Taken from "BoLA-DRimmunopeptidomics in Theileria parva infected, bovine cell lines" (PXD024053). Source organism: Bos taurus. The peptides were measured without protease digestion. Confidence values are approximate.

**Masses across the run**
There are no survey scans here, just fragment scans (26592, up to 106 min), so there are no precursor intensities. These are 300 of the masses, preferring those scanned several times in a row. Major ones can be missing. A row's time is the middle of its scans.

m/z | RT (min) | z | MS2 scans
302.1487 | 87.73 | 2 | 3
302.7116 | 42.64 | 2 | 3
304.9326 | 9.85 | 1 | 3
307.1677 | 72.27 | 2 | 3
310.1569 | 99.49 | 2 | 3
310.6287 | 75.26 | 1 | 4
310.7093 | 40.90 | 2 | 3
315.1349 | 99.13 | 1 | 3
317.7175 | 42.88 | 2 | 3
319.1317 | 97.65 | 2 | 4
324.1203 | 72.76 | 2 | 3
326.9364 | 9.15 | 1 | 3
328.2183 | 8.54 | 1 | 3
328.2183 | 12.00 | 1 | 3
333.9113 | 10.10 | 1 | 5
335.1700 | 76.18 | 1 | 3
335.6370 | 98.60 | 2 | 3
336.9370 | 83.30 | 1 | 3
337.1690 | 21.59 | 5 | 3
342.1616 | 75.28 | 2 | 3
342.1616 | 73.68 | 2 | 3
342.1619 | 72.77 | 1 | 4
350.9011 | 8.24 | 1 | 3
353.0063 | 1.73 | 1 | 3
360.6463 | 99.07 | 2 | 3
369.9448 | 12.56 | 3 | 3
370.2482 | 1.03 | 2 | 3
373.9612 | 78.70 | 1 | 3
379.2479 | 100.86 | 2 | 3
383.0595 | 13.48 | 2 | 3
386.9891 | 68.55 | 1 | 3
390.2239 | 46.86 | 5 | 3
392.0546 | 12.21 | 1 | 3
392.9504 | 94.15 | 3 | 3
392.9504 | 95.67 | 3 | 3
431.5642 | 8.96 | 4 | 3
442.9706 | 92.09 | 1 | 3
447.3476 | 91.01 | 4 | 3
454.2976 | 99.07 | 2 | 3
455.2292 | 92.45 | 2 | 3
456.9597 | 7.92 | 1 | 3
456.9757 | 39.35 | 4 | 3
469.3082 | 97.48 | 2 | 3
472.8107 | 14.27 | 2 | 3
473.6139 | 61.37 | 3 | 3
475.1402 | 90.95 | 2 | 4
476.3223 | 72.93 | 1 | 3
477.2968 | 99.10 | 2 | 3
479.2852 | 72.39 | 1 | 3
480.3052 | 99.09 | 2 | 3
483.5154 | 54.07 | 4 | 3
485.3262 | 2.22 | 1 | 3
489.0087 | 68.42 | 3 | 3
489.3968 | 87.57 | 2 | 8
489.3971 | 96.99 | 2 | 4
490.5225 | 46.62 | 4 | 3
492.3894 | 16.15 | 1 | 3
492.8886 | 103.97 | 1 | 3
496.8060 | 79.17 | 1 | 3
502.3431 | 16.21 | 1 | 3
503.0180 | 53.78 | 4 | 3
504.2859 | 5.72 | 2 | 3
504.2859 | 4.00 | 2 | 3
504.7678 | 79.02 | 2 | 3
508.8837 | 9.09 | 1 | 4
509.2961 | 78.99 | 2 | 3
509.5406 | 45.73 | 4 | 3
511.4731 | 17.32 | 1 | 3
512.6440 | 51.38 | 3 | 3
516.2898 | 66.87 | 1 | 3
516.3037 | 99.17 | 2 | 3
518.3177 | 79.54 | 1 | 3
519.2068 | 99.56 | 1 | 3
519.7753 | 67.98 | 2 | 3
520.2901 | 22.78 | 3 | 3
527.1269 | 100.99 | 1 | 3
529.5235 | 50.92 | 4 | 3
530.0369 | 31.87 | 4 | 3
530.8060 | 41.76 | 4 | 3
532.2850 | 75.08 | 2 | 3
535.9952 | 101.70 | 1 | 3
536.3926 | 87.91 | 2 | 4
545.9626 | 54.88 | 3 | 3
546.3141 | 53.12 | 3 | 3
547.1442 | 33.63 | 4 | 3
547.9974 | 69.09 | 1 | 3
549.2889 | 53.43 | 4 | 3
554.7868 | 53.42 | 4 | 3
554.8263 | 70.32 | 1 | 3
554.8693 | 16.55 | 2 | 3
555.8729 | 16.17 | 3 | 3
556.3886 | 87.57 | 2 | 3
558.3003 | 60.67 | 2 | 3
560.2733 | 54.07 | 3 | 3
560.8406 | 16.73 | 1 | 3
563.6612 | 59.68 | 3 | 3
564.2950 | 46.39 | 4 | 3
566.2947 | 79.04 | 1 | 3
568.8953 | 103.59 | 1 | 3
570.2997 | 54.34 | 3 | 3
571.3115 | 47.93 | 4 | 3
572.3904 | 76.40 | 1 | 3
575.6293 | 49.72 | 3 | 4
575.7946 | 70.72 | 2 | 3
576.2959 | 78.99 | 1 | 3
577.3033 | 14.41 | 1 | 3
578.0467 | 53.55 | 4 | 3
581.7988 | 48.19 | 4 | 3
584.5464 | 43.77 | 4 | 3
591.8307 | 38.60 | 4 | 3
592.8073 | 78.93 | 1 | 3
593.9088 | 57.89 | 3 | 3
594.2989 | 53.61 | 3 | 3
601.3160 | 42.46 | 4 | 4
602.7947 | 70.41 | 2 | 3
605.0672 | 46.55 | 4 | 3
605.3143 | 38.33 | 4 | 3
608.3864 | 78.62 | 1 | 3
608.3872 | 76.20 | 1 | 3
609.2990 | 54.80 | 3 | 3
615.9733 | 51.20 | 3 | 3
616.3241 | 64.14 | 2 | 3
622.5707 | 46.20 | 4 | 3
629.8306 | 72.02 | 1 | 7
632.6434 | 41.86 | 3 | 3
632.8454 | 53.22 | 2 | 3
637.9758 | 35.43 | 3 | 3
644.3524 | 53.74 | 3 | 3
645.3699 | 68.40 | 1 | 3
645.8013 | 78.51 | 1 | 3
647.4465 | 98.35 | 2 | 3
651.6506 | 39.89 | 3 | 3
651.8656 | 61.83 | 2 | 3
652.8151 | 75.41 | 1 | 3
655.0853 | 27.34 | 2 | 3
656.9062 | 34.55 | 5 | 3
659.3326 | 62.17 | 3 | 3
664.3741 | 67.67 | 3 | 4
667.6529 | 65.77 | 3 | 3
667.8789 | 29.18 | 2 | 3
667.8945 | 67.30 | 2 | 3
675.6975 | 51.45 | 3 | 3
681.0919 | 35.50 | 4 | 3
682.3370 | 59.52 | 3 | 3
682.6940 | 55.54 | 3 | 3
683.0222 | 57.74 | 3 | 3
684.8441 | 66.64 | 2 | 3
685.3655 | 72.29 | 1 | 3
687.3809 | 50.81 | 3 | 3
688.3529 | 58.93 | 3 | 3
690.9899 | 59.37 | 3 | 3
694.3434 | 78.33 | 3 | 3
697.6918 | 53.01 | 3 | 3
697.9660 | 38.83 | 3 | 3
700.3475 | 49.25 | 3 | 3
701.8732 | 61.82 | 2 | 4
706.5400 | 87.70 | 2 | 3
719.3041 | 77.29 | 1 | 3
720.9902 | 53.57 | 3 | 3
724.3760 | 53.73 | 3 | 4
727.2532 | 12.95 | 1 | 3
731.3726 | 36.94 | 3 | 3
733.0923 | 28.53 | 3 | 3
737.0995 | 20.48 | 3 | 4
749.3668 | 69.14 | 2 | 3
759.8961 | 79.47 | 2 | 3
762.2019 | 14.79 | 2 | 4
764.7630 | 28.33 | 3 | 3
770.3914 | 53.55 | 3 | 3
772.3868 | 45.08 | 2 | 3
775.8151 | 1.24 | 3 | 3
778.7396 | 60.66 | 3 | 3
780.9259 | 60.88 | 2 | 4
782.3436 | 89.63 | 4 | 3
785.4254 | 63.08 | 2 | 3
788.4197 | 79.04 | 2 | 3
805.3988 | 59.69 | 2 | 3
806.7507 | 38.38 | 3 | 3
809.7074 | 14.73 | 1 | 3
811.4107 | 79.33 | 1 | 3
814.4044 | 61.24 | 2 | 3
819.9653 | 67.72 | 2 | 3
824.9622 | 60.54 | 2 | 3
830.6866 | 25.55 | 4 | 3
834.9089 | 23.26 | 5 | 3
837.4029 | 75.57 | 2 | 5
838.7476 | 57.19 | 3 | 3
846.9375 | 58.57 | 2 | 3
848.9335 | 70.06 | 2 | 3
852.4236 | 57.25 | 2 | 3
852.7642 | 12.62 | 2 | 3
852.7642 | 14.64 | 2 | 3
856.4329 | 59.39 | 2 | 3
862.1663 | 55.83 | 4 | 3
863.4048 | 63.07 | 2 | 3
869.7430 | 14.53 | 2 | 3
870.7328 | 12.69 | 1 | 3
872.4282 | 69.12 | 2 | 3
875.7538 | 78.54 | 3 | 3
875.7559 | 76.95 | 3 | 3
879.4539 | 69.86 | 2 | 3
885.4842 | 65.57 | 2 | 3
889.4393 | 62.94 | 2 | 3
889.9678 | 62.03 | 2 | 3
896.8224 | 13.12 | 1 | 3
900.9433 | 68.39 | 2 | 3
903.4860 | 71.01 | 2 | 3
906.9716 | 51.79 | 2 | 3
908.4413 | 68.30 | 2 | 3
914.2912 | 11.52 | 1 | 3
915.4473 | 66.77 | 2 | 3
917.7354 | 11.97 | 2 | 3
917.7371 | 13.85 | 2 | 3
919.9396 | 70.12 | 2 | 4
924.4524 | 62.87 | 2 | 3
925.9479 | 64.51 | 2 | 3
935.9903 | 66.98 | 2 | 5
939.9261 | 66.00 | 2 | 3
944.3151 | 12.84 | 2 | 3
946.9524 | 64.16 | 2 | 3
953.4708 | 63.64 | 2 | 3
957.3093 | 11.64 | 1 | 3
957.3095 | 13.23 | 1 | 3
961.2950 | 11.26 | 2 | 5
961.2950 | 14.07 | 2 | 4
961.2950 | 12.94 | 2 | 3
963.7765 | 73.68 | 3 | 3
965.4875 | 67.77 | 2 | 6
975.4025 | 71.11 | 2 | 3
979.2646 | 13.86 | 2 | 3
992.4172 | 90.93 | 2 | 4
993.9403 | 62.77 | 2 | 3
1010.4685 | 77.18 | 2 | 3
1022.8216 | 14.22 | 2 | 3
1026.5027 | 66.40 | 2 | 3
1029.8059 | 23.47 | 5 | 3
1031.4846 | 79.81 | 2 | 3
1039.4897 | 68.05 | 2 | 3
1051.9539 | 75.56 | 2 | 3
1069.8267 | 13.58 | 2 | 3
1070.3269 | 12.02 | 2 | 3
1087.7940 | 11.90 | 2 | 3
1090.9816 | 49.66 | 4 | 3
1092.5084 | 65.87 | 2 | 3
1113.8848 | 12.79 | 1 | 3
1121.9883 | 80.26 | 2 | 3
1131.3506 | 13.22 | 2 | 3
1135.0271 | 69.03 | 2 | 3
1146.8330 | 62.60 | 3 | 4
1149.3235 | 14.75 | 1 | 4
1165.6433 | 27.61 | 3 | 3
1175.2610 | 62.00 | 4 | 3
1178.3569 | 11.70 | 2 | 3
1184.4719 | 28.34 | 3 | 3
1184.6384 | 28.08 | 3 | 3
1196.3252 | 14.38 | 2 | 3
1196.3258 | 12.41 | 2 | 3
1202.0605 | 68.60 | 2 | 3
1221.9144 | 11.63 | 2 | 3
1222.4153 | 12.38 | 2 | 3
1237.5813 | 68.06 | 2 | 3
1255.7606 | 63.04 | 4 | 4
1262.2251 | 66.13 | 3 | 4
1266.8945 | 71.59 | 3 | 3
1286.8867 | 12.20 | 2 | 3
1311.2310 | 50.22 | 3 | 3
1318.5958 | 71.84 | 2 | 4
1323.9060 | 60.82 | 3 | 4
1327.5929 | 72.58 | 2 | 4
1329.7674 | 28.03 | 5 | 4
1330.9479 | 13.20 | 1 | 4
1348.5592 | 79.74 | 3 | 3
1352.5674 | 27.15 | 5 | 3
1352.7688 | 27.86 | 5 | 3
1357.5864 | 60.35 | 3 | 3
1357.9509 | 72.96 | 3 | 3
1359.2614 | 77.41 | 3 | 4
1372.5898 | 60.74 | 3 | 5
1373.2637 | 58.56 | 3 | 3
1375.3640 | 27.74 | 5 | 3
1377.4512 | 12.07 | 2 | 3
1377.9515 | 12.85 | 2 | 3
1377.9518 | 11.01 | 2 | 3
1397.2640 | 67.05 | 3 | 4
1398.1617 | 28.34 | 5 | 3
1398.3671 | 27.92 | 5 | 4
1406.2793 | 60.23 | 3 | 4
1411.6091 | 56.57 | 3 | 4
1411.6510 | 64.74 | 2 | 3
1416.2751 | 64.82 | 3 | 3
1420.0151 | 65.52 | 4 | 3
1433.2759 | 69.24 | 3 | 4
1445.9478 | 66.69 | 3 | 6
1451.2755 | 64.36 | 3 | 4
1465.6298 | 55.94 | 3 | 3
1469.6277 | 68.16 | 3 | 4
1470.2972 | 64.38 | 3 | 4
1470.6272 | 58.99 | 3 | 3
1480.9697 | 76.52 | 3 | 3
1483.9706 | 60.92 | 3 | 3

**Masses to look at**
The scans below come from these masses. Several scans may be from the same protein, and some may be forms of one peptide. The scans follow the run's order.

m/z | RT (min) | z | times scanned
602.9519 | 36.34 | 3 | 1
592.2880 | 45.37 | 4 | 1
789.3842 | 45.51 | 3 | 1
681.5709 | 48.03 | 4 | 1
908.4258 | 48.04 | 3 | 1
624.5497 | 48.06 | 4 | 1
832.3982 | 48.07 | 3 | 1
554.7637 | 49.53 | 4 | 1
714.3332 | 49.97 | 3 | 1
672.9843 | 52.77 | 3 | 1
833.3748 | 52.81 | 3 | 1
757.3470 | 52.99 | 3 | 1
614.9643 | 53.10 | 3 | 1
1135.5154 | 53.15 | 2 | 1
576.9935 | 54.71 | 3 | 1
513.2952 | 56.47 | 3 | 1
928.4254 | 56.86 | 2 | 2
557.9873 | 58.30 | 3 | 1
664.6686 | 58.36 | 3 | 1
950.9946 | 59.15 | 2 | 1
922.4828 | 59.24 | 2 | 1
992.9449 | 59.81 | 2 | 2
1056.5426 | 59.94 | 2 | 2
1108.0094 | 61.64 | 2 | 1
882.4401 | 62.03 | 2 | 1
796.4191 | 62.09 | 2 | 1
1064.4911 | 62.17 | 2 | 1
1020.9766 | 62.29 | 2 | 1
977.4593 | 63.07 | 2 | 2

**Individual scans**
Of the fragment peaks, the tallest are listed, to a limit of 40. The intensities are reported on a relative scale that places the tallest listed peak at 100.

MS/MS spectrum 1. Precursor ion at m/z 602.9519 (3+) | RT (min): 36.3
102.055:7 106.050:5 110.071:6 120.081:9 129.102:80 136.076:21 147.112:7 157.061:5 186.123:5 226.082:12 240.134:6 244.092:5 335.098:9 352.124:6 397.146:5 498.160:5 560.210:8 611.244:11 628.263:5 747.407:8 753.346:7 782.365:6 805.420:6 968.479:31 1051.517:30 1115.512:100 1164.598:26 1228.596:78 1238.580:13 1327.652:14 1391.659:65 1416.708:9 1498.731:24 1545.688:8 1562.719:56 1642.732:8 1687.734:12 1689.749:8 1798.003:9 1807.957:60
Assignments: none
Ranked matches: unknown
A peptide near this m/z would explain some peaks: ENGNYIM[+15.9949]YARATSGDK/3 at m/z 602.61, with 147.112 (y1) | 244.092 (b2) | 805.420 (y8) | 968.479 (y9) | 1115.512 (y10) | 1228.596 (y11) | 1391.659 (y12) | 1562.719 (y14)

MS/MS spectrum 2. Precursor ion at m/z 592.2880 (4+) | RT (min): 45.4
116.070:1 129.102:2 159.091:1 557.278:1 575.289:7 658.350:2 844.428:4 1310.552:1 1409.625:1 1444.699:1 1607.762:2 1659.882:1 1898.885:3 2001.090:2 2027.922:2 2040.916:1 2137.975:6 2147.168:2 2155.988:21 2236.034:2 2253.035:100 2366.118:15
Assignments: 116.070 (y1) | 159.091 (imm W) | 658.350 (y5) | 844.428 (y6) | 1444.699 (y11) | 1607.762 (y12) | 1898.885 (y14) | 2027.922 (y15) | 2137.975 (y17-18) | 2155.988 (y17) | 2253.035 (y18) | 2366.118 (prec)
Ranked matches:
#1 LPGAEYQYKEDEVWEERKP	0.99
From: Bone morphogenetic protein 3 (BMP3, P22444)

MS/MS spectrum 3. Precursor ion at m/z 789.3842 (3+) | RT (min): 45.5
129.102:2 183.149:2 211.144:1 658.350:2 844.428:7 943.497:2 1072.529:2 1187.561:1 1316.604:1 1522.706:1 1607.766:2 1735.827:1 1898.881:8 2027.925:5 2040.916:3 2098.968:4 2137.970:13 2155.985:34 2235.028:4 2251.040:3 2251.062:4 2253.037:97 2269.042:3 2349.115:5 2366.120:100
The same neutral mass as scan 2, at another charge and at about the same time. The peaks in common include scan 2's y5, y6, y12, y14, y15, y17 and y18.
Assignments: 183.149 (a2) | 211.144 (b2) | 658.350 (y5) | 844.428 (y6) | 943.497 (y7) | 1072.529 (y8) | 1187.561 (y9) | 1316.604 (y10) | 1522.706 (b13) | 1607.766 (y12) | 1735.827 (y13) | 1898.881 (y14) | 2027.925 (y15) | 2098.968 (y16) | 2137.970 (y17-18) | 2155.985 (y17) | 2235.028 (y18-18) | 2251.062 (b18) | 2253.037 (y18) | 2366.120 (prec)
Ranked matches:
#1 LPGAEYQYKEDEVWEERKP	0.99
From: Bone morphogenetic protein 3 (BMP3, P22444)

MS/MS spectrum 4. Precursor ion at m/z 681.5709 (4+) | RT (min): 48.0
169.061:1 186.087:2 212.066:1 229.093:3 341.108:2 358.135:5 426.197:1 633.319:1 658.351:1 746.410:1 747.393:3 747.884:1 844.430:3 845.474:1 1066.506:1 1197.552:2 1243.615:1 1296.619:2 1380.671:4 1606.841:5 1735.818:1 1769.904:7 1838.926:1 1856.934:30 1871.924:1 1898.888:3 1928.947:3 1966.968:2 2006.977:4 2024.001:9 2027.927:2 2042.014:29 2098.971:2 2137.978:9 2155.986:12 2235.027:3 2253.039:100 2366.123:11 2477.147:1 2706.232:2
Compared with scan 3, this peptide measures about 357.12 Da heavier. The peaks in common include scan 3's y5, y6, y13, y14, y15, y16, y17 and y18.
Assignments: 212.066 (b2-17) | 229.093 (b2) | 341.108 (b3-17) | 358.135 (b3) | 658.351 (y5) | 844.430 (y6) | 1735.818 (y13) | 1898.888 (y14) | 2027.927 (y15) | 2098.971 (y16) | 2137.978 (y17-18) | 2155.986 (y17) | 2235.027 (y18-18) | 2253.039 (y18) | 2366.123 (y19) | 2477.147 (y20-18)
Ranked matches:
#1 NNELPGAEYQYKEDEVWEERKP	0.90
From: Bone morphogenetic protein 3 (BMP3, P22444)

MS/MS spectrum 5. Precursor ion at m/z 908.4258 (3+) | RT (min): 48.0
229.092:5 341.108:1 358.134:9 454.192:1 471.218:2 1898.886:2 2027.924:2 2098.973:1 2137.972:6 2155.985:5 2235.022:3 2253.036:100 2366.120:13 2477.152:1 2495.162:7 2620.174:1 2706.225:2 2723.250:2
Same neutral mass as scan 4, in a different charge state and at about the same time. The peaks in common include scan 4's b2, b3, y14, y15, y16, y17, y18 and y19.
Assignments: 229.092 (b2) | 341.108 (b3-17) | 358.134 (b3) | 454.192 (b4-17) | 471.218 (b4) | 1898.886 (y14) | 2027.924 (y15) | 2098.973 (y16) | 2137.972 (y17-18) | 2155.985 (y17) | 2235.022 (y18-18) | 2253.036 (y18) | 2366.120 (y19) | 2477.152 (y20-18) | 2495.162 (y20) | 2723.250 (prec)
Ranked matches:
#1 NNELPGAEYQYKEDEVWEERKP	0.90
From: Bone morphogenetic protein 3 (BMP3, P22444)

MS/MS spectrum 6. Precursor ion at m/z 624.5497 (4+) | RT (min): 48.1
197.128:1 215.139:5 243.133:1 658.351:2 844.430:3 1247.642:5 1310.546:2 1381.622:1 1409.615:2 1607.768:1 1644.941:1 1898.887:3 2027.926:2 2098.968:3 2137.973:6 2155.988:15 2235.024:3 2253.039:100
Compared with scan 3, this peptide measures about 129.04 Da heavier. Recurring here: scan 3's y5, y6, y12, y14, y15, y16, y17 and y18.
Assignments: 215.139 (a2) | 243.133 (b2) | 658.351 (y5) | 844.430 (y6) | 1607.768 (y12) | 1898.887 (y14) | 2027.926 (y15) | 2098.968 (y16) | 2137.973 (y17-18) | 2155.988 (y17) | 2253.039 (y18)
Ranked matches:
#1 ELPGAEYQYKEDEVWEERKP	0.90
From: Bone morphogenetic protein 3 (BMP3, P22444)

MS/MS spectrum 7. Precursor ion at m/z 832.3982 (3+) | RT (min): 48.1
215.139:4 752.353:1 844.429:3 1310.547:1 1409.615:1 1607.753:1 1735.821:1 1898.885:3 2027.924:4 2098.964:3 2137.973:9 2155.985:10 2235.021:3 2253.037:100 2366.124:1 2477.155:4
The same neutral mass as scan 6, in a different charge state and at about the same time. The peaks in common include scan 6's y6, y12, y14, y15, y16, y17 and y18.
Assignments: 215.139 (a2) | 844.429 (y6) | 1607.753 (y12) | 1735.821 (y13) | 1898.885 (y14) | 2027.924 (y15) | 2098.964 (y16) | 2137.973 (y17-18) | 2155.985 (y17) | 2253.037 (y18) | 2366.124 (y19)
Ranked matches:
#1 ELPGAEYQYKEDEVWEERKP	0.90
From: Bone morphogenetic protein 3 (BMP3, P22444)

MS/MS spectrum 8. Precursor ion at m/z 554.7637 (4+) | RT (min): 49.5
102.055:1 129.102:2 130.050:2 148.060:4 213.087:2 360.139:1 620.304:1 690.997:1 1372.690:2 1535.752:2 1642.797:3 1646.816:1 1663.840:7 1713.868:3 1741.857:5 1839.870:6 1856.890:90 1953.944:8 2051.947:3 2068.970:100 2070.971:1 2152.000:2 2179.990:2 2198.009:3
Assignments: 102.055 (imm E) | 130.050 (y1-18) | 148.060 (y1) | 213.087 (internal DP) | 360.139 (y3) | 1642.797 (b12) | 1713.868 (a13) | 1741.857 (b13) | 1839.870 (b14-17) | 1856.890 (b14) | 1953.944 (b15) | 2051.947 (b16-17) | 2068.970 (b16)
Ranked matches:
#1 [-17.0265]-QDRMYQRFLRQHVDPDE	0.90
From: Ribonuclease 4 (RNASE4, P15467)

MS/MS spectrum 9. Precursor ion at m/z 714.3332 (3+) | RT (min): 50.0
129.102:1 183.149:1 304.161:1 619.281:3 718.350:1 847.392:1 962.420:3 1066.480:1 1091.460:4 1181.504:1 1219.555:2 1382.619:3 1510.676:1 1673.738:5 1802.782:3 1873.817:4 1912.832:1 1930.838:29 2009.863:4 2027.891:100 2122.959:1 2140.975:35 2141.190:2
Compared with scan 2, the neutral mass is about 225.15 Da lighter. Shifted by that mass: that scan's y6 to 619.281 (y4 here), y11 to 1219.555 (y9 here), y12 to 1382.619 (y10 here), y14 to 1673.738 (y12 here), y15 to 1802.782 (y13 here).
Assignments: 183.149 (a2) | 304.161 (y2) | 619.281 (y4) | 718.350 (y5) | 847.392 (y6) | 962.420 (y7) | 1091.460 (y8) | 1219.555 (y9) | 1382.619 (y10) | 1510.676 (y11) | 1673.738 (y12) | 1802.782 (y13) | 1873.817 (y14) | 1912.832 (y15-18) | 1930.838 (y15) | 2027.891 (y16) | 2140.975 (prec)
Ranked matches:
#1 LPGAEYQYKEDEVWEER	0.99
From: Bone morphogenetic protein 3 (BMP3, P22444)

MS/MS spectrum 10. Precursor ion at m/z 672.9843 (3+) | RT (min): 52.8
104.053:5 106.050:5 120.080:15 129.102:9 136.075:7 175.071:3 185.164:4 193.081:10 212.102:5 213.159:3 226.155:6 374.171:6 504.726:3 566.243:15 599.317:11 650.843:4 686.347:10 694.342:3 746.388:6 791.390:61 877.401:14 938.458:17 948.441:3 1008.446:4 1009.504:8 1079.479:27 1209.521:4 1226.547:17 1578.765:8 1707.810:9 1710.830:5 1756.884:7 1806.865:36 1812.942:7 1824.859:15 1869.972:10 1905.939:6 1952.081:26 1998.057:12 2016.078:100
Assignments: 104.053 (imm M) | 106.050 (y1) | 120.080 (imm F) | 136.075 (imm Y) | 175.071 (y2-18) | 193.081 (y2) | 212.102 (b2) | 226.155 (internal PK) | 374.171 (internal PFE) | 504.726 (b9(2+)) | 566.243 (y5) | 599.317 (internal PKPFE) | 686.347 (internal PKPFES) | 694.342 (y6) | 791.390 (y7) | 877.401 (b8) | 938.458 (y8) | 1008.446 (b9) | 1009.504 (y9) | 1079.479 (b10) | 1209.521 (b11-17) | 1226.547 (b11) | 1824.859 (b16)
Ranked matches:
#1 NPSGKTEYMAFPKPFESS	0.99
From: Pericentriolar material 1 (PCM1, A0A3Q1LX22)

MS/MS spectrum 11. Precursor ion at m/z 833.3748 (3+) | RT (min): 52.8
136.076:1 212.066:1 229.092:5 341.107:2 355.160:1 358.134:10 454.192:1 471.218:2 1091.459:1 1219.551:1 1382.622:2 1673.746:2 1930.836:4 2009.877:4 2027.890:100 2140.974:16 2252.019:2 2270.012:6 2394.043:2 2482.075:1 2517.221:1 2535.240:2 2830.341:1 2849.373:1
Relative to scan 4, the neutral mass is about 225.15 Da lighter. Recurring here: scan 4's b2 and b3. Shifted by that mass: that scan's y14 to 1673.746 (y12 here), y17 to 1930.836 (y15 here), y18 to 2027.890 (y16 here), y19 to 2140.974 (y17 here).
Assignments: 136.076 (imm Y) | 212.066 (b2-17) | 229.092 (b2) | 341.107 (b3-17) | 355.160 (internal PGAE) | 358.134 (b3) | 454.192 (b4-17) | 471.218 (b4) | 1091.459 (y8) | 1219.551 (y9) | 1382.622 (y10) | 1673.746 (y12) | 1930.836 (y15) | 2009.877 (y16-18) | 2027.890 (y16) | 2140.974 (y17) | 2252.019 (y18-18) | 2270.012 (y18)
Ranked matches:
#1 NNELPGAEYQYKEDEVWEER	0.90
From: Bone morphogenetic protein 3 (BMP3, P22444)

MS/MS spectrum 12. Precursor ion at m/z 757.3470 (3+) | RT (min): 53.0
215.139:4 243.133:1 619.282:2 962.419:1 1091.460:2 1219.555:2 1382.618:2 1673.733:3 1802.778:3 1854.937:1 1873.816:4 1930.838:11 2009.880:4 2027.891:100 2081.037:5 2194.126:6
Against scan 9, the neutral mass is about 129.04 Da heavier. The peaks in common include scan 9's y8, y9, y10, y12, y13, y14, y15 and y16.
Assignments: 215.139 (a2) | 243.133 (b2) | 619.282 (y4) | 962.419 (y7) | 1091.460 (y8) | 1219.555 (y9) | 1382.618 (y10) | 1673.733 (y12) | 1802.778 (y13) | 1873.816 (y14) | 1930.838 (y15) | 2009.880 (y16-18) | 2027.891 (y16)
Ranked matches:
#1 ELPGAEYQYKEDEVWEER	0.99
From: Bone morphogenetic protein 3 (BMP3, P22444)

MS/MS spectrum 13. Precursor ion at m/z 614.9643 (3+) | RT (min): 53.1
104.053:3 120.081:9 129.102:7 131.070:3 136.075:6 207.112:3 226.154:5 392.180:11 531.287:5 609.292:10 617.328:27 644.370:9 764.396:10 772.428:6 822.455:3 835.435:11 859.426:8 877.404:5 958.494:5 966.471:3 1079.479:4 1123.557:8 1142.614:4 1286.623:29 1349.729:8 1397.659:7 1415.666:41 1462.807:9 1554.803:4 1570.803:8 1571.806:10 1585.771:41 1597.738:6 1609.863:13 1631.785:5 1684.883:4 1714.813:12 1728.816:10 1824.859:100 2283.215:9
Relative to scan 10, the neutral mass is about 174.06 Da lighter. Recurring here: that scan's b8 and b10. Moved by the same mass: that scan's y5 to 392.180 (y3 here), y7 to 617.328 (y5 here), y8 to 764.396 (y6 here), y9 to 835.435 (y7 here).
Assignments: 104.053 (imm M) | 120.081 (imm F) | 136.075 (imm Y) | 392.180 (y3) | 617.328 (y5) | 764.396 (y6) | 835.435 (y7) | 877.404 (b8) | 966.471 (y8) | 1079.479 (b10) | 1631.785 (y14) | 1728.816 (y15)
Ranked matches:
#1 NPSGKTEYMAFPKPFE	0.90
From: Pericentriolar material 1 (PCM1, A0A3Q1LX22)

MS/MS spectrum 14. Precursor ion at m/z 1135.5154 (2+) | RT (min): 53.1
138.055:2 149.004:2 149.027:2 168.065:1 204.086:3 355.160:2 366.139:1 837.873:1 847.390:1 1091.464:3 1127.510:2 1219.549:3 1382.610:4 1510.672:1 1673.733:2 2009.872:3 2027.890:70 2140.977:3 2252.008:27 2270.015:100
Same neutral mass as scan 12, in a different charge state and at about the same time. The peaks in common include scan 12's y8, y9, y10, y12 and y16.
Assignments: 355.160 (internal PGAE) | 847.390 (y6) | 1091.464 (y8) | 1219.549 (y9) | 1382.610 (y10) | 1510.672 (y11) | 1673.733 (y12) | 2009.872 (y16-18) | 2027.890 (y16) | 2140.977 (y17) | 2270.015 (prec)
Ranked matches:
#1 ELPGAEYQYKEDEVWEER	0.90
From: Bone morphogenetic protein 3 (BMP3, P22444)

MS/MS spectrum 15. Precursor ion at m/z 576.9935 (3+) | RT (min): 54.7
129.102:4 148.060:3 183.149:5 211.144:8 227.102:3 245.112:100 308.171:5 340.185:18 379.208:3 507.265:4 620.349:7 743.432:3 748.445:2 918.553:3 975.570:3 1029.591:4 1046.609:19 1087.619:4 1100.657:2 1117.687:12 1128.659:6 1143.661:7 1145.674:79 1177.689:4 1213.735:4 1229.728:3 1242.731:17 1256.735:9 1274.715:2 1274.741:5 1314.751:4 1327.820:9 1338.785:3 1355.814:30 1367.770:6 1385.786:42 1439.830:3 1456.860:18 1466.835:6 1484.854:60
Assignments: 148.060 (y1) | 183.149 (internal PL-28) | 211.144 (internal PL) | 227.102 (y2-18) | 245.112 (y2) | 308.171 (b3) | 340.185 (internal PLE) | 379.208 (b4) | 507.265 (b5) | 620.349 (b6) | 748.445 (b7) | 918.553 (b9) | 1046.609 (b10) | 1117.687 (a11) | 1128.659 (b11-17) | 1145.674 (b11) | 1242.731 (b12) | 1327.820 (a13) | 1338.785 (b13-17) | 1355.814 (b13) | 1456.860 (a14) | 1466.835 (b14-18) | 1484.854 (b14)
Ranked matches:
#1 GLHAQLKGLQVPLEPE	0.99
From: TNFAIP3-interacting protein 2 (TNIP2, A6QPQ6)

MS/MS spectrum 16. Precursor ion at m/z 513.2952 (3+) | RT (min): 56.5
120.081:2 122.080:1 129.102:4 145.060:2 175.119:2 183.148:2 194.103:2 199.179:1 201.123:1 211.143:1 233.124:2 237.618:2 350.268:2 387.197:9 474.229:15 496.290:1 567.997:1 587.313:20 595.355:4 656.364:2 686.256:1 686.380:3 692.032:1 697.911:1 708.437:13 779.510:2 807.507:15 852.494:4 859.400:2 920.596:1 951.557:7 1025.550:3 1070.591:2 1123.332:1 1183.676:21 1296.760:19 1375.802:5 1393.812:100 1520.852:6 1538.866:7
Assignments: 145.060 (b2) | 175.119 (y1) | 183.148 (internal PI-28) | 194.103 (y3(2+)) | 201.123 (internal LS) | 211.143 (internal PI) | 237.618 (y4(2+)) | 387.197 (y3) | 474.229 (y4) | 587.313 (y5) | 595.355 (internal PILRD) | 686.380 (y6) | 708.437 (internal PILRDL) | 852.494 (b8) | 951.557 (b9) | 1070.591 (y9) | 1183.676 (y10) | 1296.760 (y11) | 1375.802 (y12-18) | 1393.812 (y12)
Ranked matches:
#1 GSPILRDLVLSPDR	0.99
From: Plexin-A1 (PLXNA1, E1BFR4)

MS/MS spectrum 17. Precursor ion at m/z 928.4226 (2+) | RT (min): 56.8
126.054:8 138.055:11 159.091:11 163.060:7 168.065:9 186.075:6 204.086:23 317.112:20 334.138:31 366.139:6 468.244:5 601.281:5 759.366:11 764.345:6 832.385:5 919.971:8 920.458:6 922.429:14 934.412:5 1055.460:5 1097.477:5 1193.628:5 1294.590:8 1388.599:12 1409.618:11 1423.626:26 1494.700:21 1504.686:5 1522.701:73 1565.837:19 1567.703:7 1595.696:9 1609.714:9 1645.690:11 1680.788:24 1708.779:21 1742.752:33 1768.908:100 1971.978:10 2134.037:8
Against scan 9, this peptide measures about 285.15 Da lighter. Shifted by that mass: scan 9's y4 to 334.138 (y2 here), y9 to 934.412 (y7 here), y10 to 1097.477 (y8 here), y12 to 1388.599 (y10 here), y15 to 1645.690 (y13 here).
Assignments: 159.091 (imm W) | 334.138 (y2) | 468.244 (b5) | 759.366 (b7) | 922.429 (b8) | 934.412 (y7) | 1097.477 (y8) | 1294.590 (b11) | 1388.599 (y10) | 1423.626 (b12) | 1494.700 (a13) | 1504.686 (b13-18) | 1522.701 (b13) | 1645.690 (y13) | 1680.788 (a14) | 1708.779 (b14) | 1742.752 (y14)
Ranked matches:
#1 LPGAEYQYKEDEVWE	0.99
From: Bone morphogenetic protein 3 (BMP3, P22444)

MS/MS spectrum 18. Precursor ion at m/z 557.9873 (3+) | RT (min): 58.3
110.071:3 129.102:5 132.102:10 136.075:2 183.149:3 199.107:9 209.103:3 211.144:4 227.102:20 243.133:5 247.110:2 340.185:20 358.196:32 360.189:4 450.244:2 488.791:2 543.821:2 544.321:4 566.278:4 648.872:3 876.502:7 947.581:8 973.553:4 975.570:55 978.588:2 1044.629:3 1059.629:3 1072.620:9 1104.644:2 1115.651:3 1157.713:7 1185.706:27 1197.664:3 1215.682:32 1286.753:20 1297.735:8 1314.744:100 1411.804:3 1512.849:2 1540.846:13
Assignments: 110.071 (imm H) | 132.102 (y1) | 183.149 (internal PL-28) | 199.107 (internal EP-28) | 209.103 (b2) | 211.144 (internal PL) | 227.102 (internal EP) | 243.133 (y2-18) | 340.185 (y3-18) | 358.196 (y3) | 450.244 (b4) | 566.278 (internal PLEPE) | 648.872 (b12-18(2+)) | 876.502 (b8) | 947.581 (a9) | 975.570 (b9) | 1044.629 (a10) | 1072.620 (b10) | 1157.713 (a11) | 1185.706 (b11) | 1286.753 (a12) | 1314.744 (b12) | 1411.804 (b13) | 1512.849 (a14) | 1540.846 (b14)
Ranked matches:
#1 HAQLKGLQVPLEPEL	0.99
From: TNFAIP3-interacting protein 2 (TNIP2, A6QPQ6)

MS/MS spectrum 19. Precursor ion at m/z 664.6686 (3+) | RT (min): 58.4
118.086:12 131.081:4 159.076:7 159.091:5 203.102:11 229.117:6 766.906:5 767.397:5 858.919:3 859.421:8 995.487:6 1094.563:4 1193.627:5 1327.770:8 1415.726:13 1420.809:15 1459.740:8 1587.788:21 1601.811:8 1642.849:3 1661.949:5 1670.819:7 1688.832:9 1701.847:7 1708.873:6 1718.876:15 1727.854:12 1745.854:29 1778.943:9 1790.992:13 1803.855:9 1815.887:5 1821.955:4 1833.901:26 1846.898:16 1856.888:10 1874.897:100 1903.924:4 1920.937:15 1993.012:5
Assignments: 118.086 (y1) | 131.081 (a2) | 159.076 (b2) | 159.091 (imm W) | 229.117 (y2-18) | 766.906 (y14(2+)) | 995.487 (b9) | 1094.563 (b10) | 1193.627 (b11) | 1459.740 (b13) | 1587.788 (b14) | 1670.819 (b15-18) | 1688.832 (b15) | 1701.847 (y15-17) | 1718.876 (y15) | 1727.854 (b16-18) | 1745.854 (b16) | 1815.887 (y16-18) | 1833.901 (y16) | 1846.898 (a17) | 1856.888 (b17-18) | 1874.897 (b17) | 1903.924 (y17-17) | 1920.937 (y17)
Ranked matches:
#1 ASDWALTHLVVHEQTGEV	0.99
From: Plexin-A1 (PLXNA1, E1BFR4)

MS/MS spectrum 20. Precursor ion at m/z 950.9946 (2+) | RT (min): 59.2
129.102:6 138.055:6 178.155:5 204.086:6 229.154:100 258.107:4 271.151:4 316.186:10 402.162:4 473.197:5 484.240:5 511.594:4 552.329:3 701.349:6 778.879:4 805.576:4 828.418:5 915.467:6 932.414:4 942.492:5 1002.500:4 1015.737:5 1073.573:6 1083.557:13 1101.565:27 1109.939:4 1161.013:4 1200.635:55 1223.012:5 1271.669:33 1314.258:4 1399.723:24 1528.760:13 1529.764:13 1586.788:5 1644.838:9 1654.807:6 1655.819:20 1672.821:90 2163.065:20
Assignments: 229.154 (y2) | 258.107 (internal QE) | 271.151 (b3) | 316.186 (y3) | 402.162 (internal QEGS) | 484.240 (y5-18) | 552.329 (b6) | 701.349 (y7) | 915.467 (b9) | 1002.500 (b10) | 1073.573 (a11) | 1083.557 (b11-18) | 1101.565 (b11) | 1200.635 (b12) | 1271.669 (b13) | 1399.723 (b14) | 1528.760 (b15) | 1529.764 (b15+i) | 1644.838 (a17) | 1654.807 (b17-18) | 1672.821 (b17)
Ranked matches:
#1 GGRPALAYESVVAQEGSPI	0.99
From: Plexin-A1 (PLXNA1, E1BFR4)

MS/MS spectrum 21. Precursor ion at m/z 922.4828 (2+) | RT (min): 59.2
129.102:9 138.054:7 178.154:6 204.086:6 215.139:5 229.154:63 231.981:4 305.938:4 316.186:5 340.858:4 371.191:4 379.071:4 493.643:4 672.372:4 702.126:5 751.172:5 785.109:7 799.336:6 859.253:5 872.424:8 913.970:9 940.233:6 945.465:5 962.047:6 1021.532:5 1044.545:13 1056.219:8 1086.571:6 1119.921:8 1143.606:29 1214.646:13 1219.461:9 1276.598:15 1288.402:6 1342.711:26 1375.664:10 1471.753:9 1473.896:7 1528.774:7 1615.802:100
Against scan 20, the neutral mass is about 57.02 Da lighter. Recurring here: scan 20's y2 and y3. Moved by the same mass: scan 20's b10 to 945.465 (b9 here), b11 to 1044.545 (b10 here), b12 to 1143.606 (b11 here), b13 to 1214.646 (b12 here), b14 to 1342.711 (b13 here).
Assignments: 229.154 (y2) | 316.186 (y3) | 913.970 (prec-17(2+)) | 945.465 (b9) | 1044.545 (b10) | 1143.606 (b11) | 1214.646 (b12) | 1342.711 (b13) | 1471.753 (b14) | 1528.774 (b15) | 1615.802 (b16)
Ranked matches:
#1 GRPALAYESVVAQEGSPI	0.90
From: Plexin-A1 (PLXNA1, E1BFR4)

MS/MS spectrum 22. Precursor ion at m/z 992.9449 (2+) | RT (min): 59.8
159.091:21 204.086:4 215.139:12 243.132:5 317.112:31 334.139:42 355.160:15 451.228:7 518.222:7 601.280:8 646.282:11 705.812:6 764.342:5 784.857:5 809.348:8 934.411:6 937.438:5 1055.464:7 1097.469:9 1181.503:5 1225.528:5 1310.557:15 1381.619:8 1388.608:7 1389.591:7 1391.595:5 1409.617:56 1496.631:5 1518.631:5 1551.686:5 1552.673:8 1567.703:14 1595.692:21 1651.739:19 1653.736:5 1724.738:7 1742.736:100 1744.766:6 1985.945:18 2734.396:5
Relative to scan 17, this peptide measures about 129.04 Da heavier. Shared peaks include scan 17's y2, y7, y8 and y14. Shifted by that mass: that scan's b12 to 1552.673 (b13 here), b13 to 1651.739 (b14 here).
Assignments: 159.091 (imm W) | 215.139 (a2) | 243.132 (b2) | 334.139 (y2) | 355.160 (internal PGAE) | 518.222 (internal PGAEY) | 646.282 (internal PGAEYQ) | 934.411 (y7) | 1097.469 (y8) | 1225.528 (y9) | 1552.673 (b13) | 1651.739 (b14) | 1724.738 (y14-18) | 1742.736 (y14)
Ranked matches:
#1 ELPGAEYQYKEDEVWE	0.90
From: Bone morphogenetic protein 3 (BMP3, P22444)

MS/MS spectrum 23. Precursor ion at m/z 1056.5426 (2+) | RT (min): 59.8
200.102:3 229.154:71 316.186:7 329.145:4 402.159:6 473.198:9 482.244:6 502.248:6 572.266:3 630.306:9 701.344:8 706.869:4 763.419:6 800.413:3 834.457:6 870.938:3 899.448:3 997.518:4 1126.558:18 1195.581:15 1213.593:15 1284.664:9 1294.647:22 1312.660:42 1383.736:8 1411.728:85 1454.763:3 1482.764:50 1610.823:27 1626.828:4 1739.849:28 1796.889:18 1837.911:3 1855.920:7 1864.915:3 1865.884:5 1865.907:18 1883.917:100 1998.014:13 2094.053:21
Compared with scan 20, the neutral mass is about 211.10 Da heavier. The peaks in common include that scan's y2, y3 and y7. Moved by the same mass: that scan's b3 to 482.244 (b5 here), b6 to 763.419 (b8 here), b9 to 1126.558 (b11 here), b10 to 1213.593 (b12 here), b11 to 1312.660 (b13 here).
Assignments: 200.102 (internal AQ) | 229.154 (y2) | 316.186 (y3) | 329.145 (internal AQE) | 402.159 (internal QEGS) | 482.244 (b5) | 502.248 (y5) | 630.306 (y6) | 701.344 (y7) | 763.419 (b8) | 800.413 (y8) | 834.457 (b9) | 997.518 (b10) | 1126.558 (b11) | 1195.581 (b12-18) | 1213.593 (b12) | 1284.664 (a13) | 1294.647 (b13-18) | 1312.660 (b13) | 1383.736 (a14) | 1411.728 (b14) | 1454.763 (a15) | 1482.764 (b15) | 1610.823 (b16) | 1796.889 (b18) | 1855.920 (a19) | 1865.907 (b19-18) | 1883.917 (b19) | 1998.014 (y20)
Ranked matches:
#1 NPGGRPALAYESVVAQEGSPI	0.99
From: Plexin-A1 (PLXNA1, E1BFR4)

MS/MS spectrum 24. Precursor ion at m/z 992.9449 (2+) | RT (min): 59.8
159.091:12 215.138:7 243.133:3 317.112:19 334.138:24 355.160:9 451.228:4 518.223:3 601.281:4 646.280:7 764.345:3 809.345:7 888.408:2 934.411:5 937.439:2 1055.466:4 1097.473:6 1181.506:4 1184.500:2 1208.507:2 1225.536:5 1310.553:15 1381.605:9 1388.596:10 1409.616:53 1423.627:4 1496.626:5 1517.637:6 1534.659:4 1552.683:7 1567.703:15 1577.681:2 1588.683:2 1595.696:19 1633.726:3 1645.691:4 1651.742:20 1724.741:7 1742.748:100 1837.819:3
Same precursor as scan 22 and at about the same time. The peaks in common include that scan's b2, b13, b14, y2, y7, y8, y9 and y14.
Assignments: 159.091 (imm W) | 215.138 (a2) | 243.133 (b2) | 334.138 (y2) | 355.160 (internal PGAE) | 518.223 (internal PGAEY) | 646.280 (internal PGAEYQ) | 888.408 (b8) | 934.411 (y7) | 1097.473 (y8) | 1208.507 (y9-17) | 1225.536 (y9) | 1388.596 (y10) | 1423.627 (b12) | 1517.637 (y11) | 1534.659 (b13-18) | 1552.683 (b13) | 1588.683 (y12) | 1633.726 (b14-18) | 1645.691 (y13) | 1651.742 (b14) | 1724.741 (y14-18) | 1742.748 (y14) | 1837.819 (b15)
Ranked matches:
#1 ELPGAEYQYKEDEVWE	0.99
From: Bone morphogenetic protein 3 (BMP3, P22444)

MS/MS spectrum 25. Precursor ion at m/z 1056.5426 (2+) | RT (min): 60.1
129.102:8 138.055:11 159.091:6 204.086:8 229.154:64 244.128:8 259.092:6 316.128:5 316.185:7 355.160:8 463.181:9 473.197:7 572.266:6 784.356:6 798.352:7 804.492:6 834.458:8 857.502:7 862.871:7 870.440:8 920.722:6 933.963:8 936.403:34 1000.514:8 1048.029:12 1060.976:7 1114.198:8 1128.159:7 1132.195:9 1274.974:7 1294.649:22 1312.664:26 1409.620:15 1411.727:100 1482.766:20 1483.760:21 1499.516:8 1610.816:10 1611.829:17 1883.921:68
The same precursor as scan 23 and at about the same time. Recurring here: that scan's b9, b13, b14, b15, b16, b19, y2 and y3.
Assignments: 229.154 (y2) | 316.185 (y3) | 834.458 (b9) | 870.440 (b17(2+)) | 1048.029 (prec-17(2+)) | 1294.649 (b13-18) | 1312.664 (b13) | 1411.727 (b14) | 1482.766 (b15) | 1483.760 (b15+i) | 1610.816 (b16) | 1611.829 (b16+i) | 1883.921 (b19)
Ranked matches:
#1 NPGGRPALAYESVVAQEGSPI	0.90
From: Plexin-A1 (PLXNA1, E1BFR4)

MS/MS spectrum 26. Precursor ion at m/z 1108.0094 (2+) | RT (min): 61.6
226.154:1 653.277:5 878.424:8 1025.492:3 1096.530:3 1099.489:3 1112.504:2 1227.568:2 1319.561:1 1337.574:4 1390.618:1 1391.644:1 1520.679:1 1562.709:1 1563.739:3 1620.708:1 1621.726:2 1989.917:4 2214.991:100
Assignments: 653.277 (y6) | 878.424 (y8) | 1025.492 (y9) | 1096.530 (y10) | 1099.489 (prec-17(2+)) | 1227.568 (y11) | 1319.561 (b12-18) | 1337.574 (b12) | 1390.618 (y12) | 1562.709 (b14) | 1620.708 (y14) | 1989.917 (y18) | 2214.991 (prec)
Ranked matches:
#1 [-17.0265]-QNPSGKTEYMAFPKPFESSS	0.90
From: Pericentriolar material 1 (PCM1, A0A3Q1LX22)

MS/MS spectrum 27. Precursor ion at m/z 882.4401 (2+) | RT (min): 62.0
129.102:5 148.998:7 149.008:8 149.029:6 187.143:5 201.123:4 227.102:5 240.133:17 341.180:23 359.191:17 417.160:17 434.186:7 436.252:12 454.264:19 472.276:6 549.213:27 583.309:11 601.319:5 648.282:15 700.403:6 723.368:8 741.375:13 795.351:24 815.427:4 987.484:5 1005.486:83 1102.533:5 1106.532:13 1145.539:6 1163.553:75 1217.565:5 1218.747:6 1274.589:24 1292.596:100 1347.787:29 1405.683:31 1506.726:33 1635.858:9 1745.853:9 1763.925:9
Assignments: 201.123 (internal TV) | 240.133 (b3-18) | 341.180 (b4-18) | 359.191 (b4) | 417.160 (y4-17) | 434.186 (y4) | 454.264 (b5-18) | 472.276 (b5) | 549.213 (y5) | 583.309 (b6-18) | 601.319 (b6) | 648.282 (y6) | 700.403 (internal PLFVDK) | 741.375 (b8-18) | 795.351 (y7) | 987.484 (y9-18) | 1005.486 (y9) | 1106.532 (y10) | 1145.539 (y11-18) | 1163.553 (y11) | 1274.589 (y12-18) | 1292.596 (y12) | 1405.683 (y13) | 1506.726 (y14)
Ranked matches:
#1 GTVTIEGTPLFVDKDDG	0.99
From: Plexin-A1 (PLXNA1, E1BFR4)

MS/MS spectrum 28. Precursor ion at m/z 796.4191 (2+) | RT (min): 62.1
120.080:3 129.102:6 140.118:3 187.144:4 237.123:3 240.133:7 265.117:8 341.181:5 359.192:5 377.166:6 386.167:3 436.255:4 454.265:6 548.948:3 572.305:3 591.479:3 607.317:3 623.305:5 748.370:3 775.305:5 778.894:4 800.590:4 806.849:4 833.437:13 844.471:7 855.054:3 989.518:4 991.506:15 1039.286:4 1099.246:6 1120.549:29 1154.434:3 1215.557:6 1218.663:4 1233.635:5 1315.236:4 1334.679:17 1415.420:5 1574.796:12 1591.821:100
Against scan 27, the neutral mass is about 172.04 Da lighter. Recurring here: that scan's b4. Moved by the same mass: scan 27's y5 to 377.166 (y3 here), y7 to 623.305 (y5 here), y9 to 833.437 (y7 here), y11 to 991.506 (y9 here), y12 to 1120.549 (y10 here).
Assignments: 120.080 (imm F) | 240.133 (b3-18) | 341.181 (b4-18) | 359.192 (b4) | 377.166 (y3) | 454.265 (b5-18) | 572.305 (internal PLFVD) | 623.305 (y5) | 833.437 (y7) | 991.506 (y9) | 1120.549 (y10) | 1233.635 (y11) | 1334.679 (y12) | 1591.821 (prec)
Ranked matches:
#1 GTVTIEGTPLFVDKD	0.99
From: Plexin-A1 (PLXNA1, E1BFR4)

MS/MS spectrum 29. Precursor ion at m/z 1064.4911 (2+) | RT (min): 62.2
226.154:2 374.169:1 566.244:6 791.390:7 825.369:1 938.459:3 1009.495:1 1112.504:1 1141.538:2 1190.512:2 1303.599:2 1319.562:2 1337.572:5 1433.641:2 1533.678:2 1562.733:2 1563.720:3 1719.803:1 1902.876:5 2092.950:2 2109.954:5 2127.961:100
Against scan 26, this peptide measures about 87.04 Da lighter. Shared peaks include that scan's b12 and b14. Shifted by that mass: scan 26's y6 to 566.244 (y5 here), y8 to 791.390 (y7 here), y9 to 938.459 (y8 here), y10 to 1009.495 (y9 here), y12 to 1303.599 (y11 here).
Assignments: 374.169 (internal PFE) | 566.244 (y5) | 791.390 (y7) | 825.369 (b8) | 938.459 (y8) | 1009.495 (y9) | 1190.512 (b11) | 1303.599 (y11) | 1319.562 (b12-18) | 1337.572 (b12) | 1533.678 (y13) | 1562.733 (b14) | 1902.876 (y17) | 2127.961 (prec)
Ranked matches:
#1 [-17.0265]-QNPSGKTEYMAFPKPFESS	0.90
From: Pericentriolar material 1 (PCM1, A0A3Q1LX22)

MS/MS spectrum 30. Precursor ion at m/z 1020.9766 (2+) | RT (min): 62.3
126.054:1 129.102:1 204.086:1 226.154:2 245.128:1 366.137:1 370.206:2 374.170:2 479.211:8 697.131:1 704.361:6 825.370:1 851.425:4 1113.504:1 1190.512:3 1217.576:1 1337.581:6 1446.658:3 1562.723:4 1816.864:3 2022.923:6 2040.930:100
Against scan 29, this peptide measures about 87.03 Da lighter. Recurring here: that scan's b8, b11, b12 and b14. Moved by the same mass: that scan's y5 to 479.211 (y4 here), y7 to 704.361 (y6 here), y8 to 851.425 (y7 here), y13 to 1446.658 (y12 here).
Assignments: 370.206 (internal PSGK) | 374.170 (internal PFE) | 479.211 (y4) | 704.361 (y6) | 825.370 (b8) | 851.425 (y7) | 1190.512 (b11) | 1337.581 (b12) | 1446.658 (y12) | 1562.723 (b14) | 2040.930 (prec)
Ranked matches:
#1 [-17.0265]-QNPSGKTEYMAFPKPFES	0.90
From: Pericentriolar material 1 (PCM1, A0A3Q1LX22)

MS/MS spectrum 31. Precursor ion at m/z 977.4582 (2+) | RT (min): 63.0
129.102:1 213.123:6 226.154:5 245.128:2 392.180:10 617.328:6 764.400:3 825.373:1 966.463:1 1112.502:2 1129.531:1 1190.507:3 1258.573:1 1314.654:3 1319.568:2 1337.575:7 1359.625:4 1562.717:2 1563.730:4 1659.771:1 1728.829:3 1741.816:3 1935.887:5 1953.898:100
Compared with scan 30, the neutral mass is about 87.04 Da lighter. Recurring here: that scan's b8, b11, b12 and b14. Moved by the same mass: that scan's y4 to 392.180 (y3 here), y6 to 617.328 (y5 here), y7 to 764.400 (y6 here), y12 to 1359.625 (y11 here).
Assignments: 392.180 (y3) | 617.328 (y5) | 764.400 (y6) | 825.373 (b8) | 966.463 (y8) | 1112.502 (y9-17) | 1129.531 (y9) | 1190.507 (b11) | 1258.573 (y10) | 1319.568 (b12-18) | 1337.575 (b12) | 1359.625 (y11) | 1562.717 (b14) | 1659.771 (b15) | 1728.829 (y15) | 1953.898 (prec)
Ranked matches:
#1 [-17.0265]-QNPSGKTEYMAFPKPFE	0.99
From: Pericentriolar material 1 (PCM1, A0A3Q1LX22)

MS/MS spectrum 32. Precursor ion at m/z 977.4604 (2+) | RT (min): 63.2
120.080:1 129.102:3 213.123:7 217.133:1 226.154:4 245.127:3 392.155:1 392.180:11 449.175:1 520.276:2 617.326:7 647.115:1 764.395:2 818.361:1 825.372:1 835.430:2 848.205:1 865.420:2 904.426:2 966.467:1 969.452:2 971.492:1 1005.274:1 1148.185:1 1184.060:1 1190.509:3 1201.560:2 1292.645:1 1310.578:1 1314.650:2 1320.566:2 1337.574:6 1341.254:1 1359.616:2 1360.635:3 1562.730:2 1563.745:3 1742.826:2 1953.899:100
Same precursor as scan 31 and at about the same time. Shared peaks include scan 31's b11, b12, b14, y3, y5, y6, y8 and y11.
Assignments: 120.080 (imm F) | 392.155 (b4-18) | 392.180 (y3) | 449.175 (b5-18) | 520.276 (y4) | 617.326 (y5) | 764.395 (y6) | 825.372 (b8) | 835.430 (y7) | 966.467 (y8) | 1190.509 (b11) | 1320.566 (b12-17) | 1337.574 (b12) | 1359.616 (y11) | 1562.730 (b14) | 1563.745 (b14+i) | 1953.899 (prec)
Ranked matches:
#1 [-17.0265]-QNPSGKTEYMAFPKPFE	0.99
From: Pericentriolar material 1 (PCM1, A0A3Q1LX22)

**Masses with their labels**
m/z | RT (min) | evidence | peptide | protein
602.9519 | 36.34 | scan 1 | unassigned | -
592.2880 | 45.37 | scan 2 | LPGAEYQYKEDEVWEERKP | BMP3
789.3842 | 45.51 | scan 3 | LPGAEYQYKEDEVWEERKP | BMP3
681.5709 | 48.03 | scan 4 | NNELPGAEYQYKEDEVWEERKP | BMP3
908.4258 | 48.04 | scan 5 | NNELPGAEYQYKEDEVWEERKP | BMP3
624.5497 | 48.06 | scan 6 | ELPGAEYQYKEDEVWEERKP | BMP3
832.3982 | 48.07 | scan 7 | ELPGAEYQYKEDEVWEERKP | BMP3
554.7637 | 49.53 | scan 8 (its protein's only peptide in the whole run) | [-17.0265]-QDRMYQRFLRQHVDPDE | RNASE4 (rests on one peptide)
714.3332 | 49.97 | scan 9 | LPGAEYQYKEDEVWEER | BMP3
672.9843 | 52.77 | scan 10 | NPSGKTEYMAFPKPFESS | PCM1
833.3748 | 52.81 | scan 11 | NNELPGAEYQYKEDEVWEER | BMP3
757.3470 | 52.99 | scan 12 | ELPGAEYQYKEDEVWEER | BMP3
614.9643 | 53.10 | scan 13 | NPSGKTEYMAFPKPFE | PCM1
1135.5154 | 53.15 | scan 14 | ELPGAEYQYKEDEVWEER | BMP3
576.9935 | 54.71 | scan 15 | GLHAQLKGLQVPLEPE | TNIP2
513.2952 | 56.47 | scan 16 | GSPILRDLVLSPDR | PLXNA1
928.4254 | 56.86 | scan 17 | LPGAEYQYKEDEVWE | BMP3
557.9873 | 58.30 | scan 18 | HAQLKGLQVPLEPEL | TNIP2
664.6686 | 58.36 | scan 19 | ASDWALTHLVVHEQTGEV | PLXNA1
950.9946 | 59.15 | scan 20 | GGRPALAYESVVAQEGSPI | PLXNA1
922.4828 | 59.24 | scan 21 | GRPALAYESVVAQEGSPI | PLXNA1
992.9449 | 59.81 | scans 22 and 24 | ELPGAEYQYKEDEVWE | BMP3
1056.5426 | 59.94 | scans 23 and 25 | NPGGRPALAYESVVAQEGSPI | PLXNA1
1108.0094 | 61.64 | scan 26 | [-17.0265]-QNPSGKTEYMAFPKPFESSS | PCM1
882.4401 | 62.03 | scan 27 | GTVTIEGTPLFVDKDDG | PLXNA1
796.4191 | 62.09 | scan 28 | GTVTIEGTPLFVDKD | PLXNA1
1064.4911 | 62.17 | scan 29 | [-17.0265]-QNPSGKTEYMAFPKPFESS | PCM1
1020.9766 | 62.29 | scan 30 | [-17.0265]-QNPSGKTEYMAFPKPFES | PCM1
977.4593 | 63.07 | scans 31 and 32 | [-17.0265]-QNPSGKTEYMAFPKPFE | PCM1

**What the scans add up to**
- Scans 2, 3, 4, 5, 6, 7, 9, 11, 12, 14, 17, 22 and 24: 8 peptides of Bone morphogenetic protein 3 (BMP3, P22444). These scans cover residues 302-323 of its 475 residues.
- Scans 10, 13, 26, 29, 30, 31 and 32: 6 peptides of Pericentriolar material 1 (PCM1, A0A3Q1LX22). These scans cover residues 1299-1318 of its 2158 residues.
- Scans 15 and 18: 2 peptides of TNFAIP3-interacting protein 2 (TNIP2, A6QPQ6). These scans cover residues 254-270 of its 443 residues.
- Scans 16, 19, 20, 21, 23, 25, 27 and 28: 7 peptides of Plexin-A1 (PLXNA1, E1BFR4). These scans cover residues 79-96, 450-466 and 499-529 of its 1929 residues.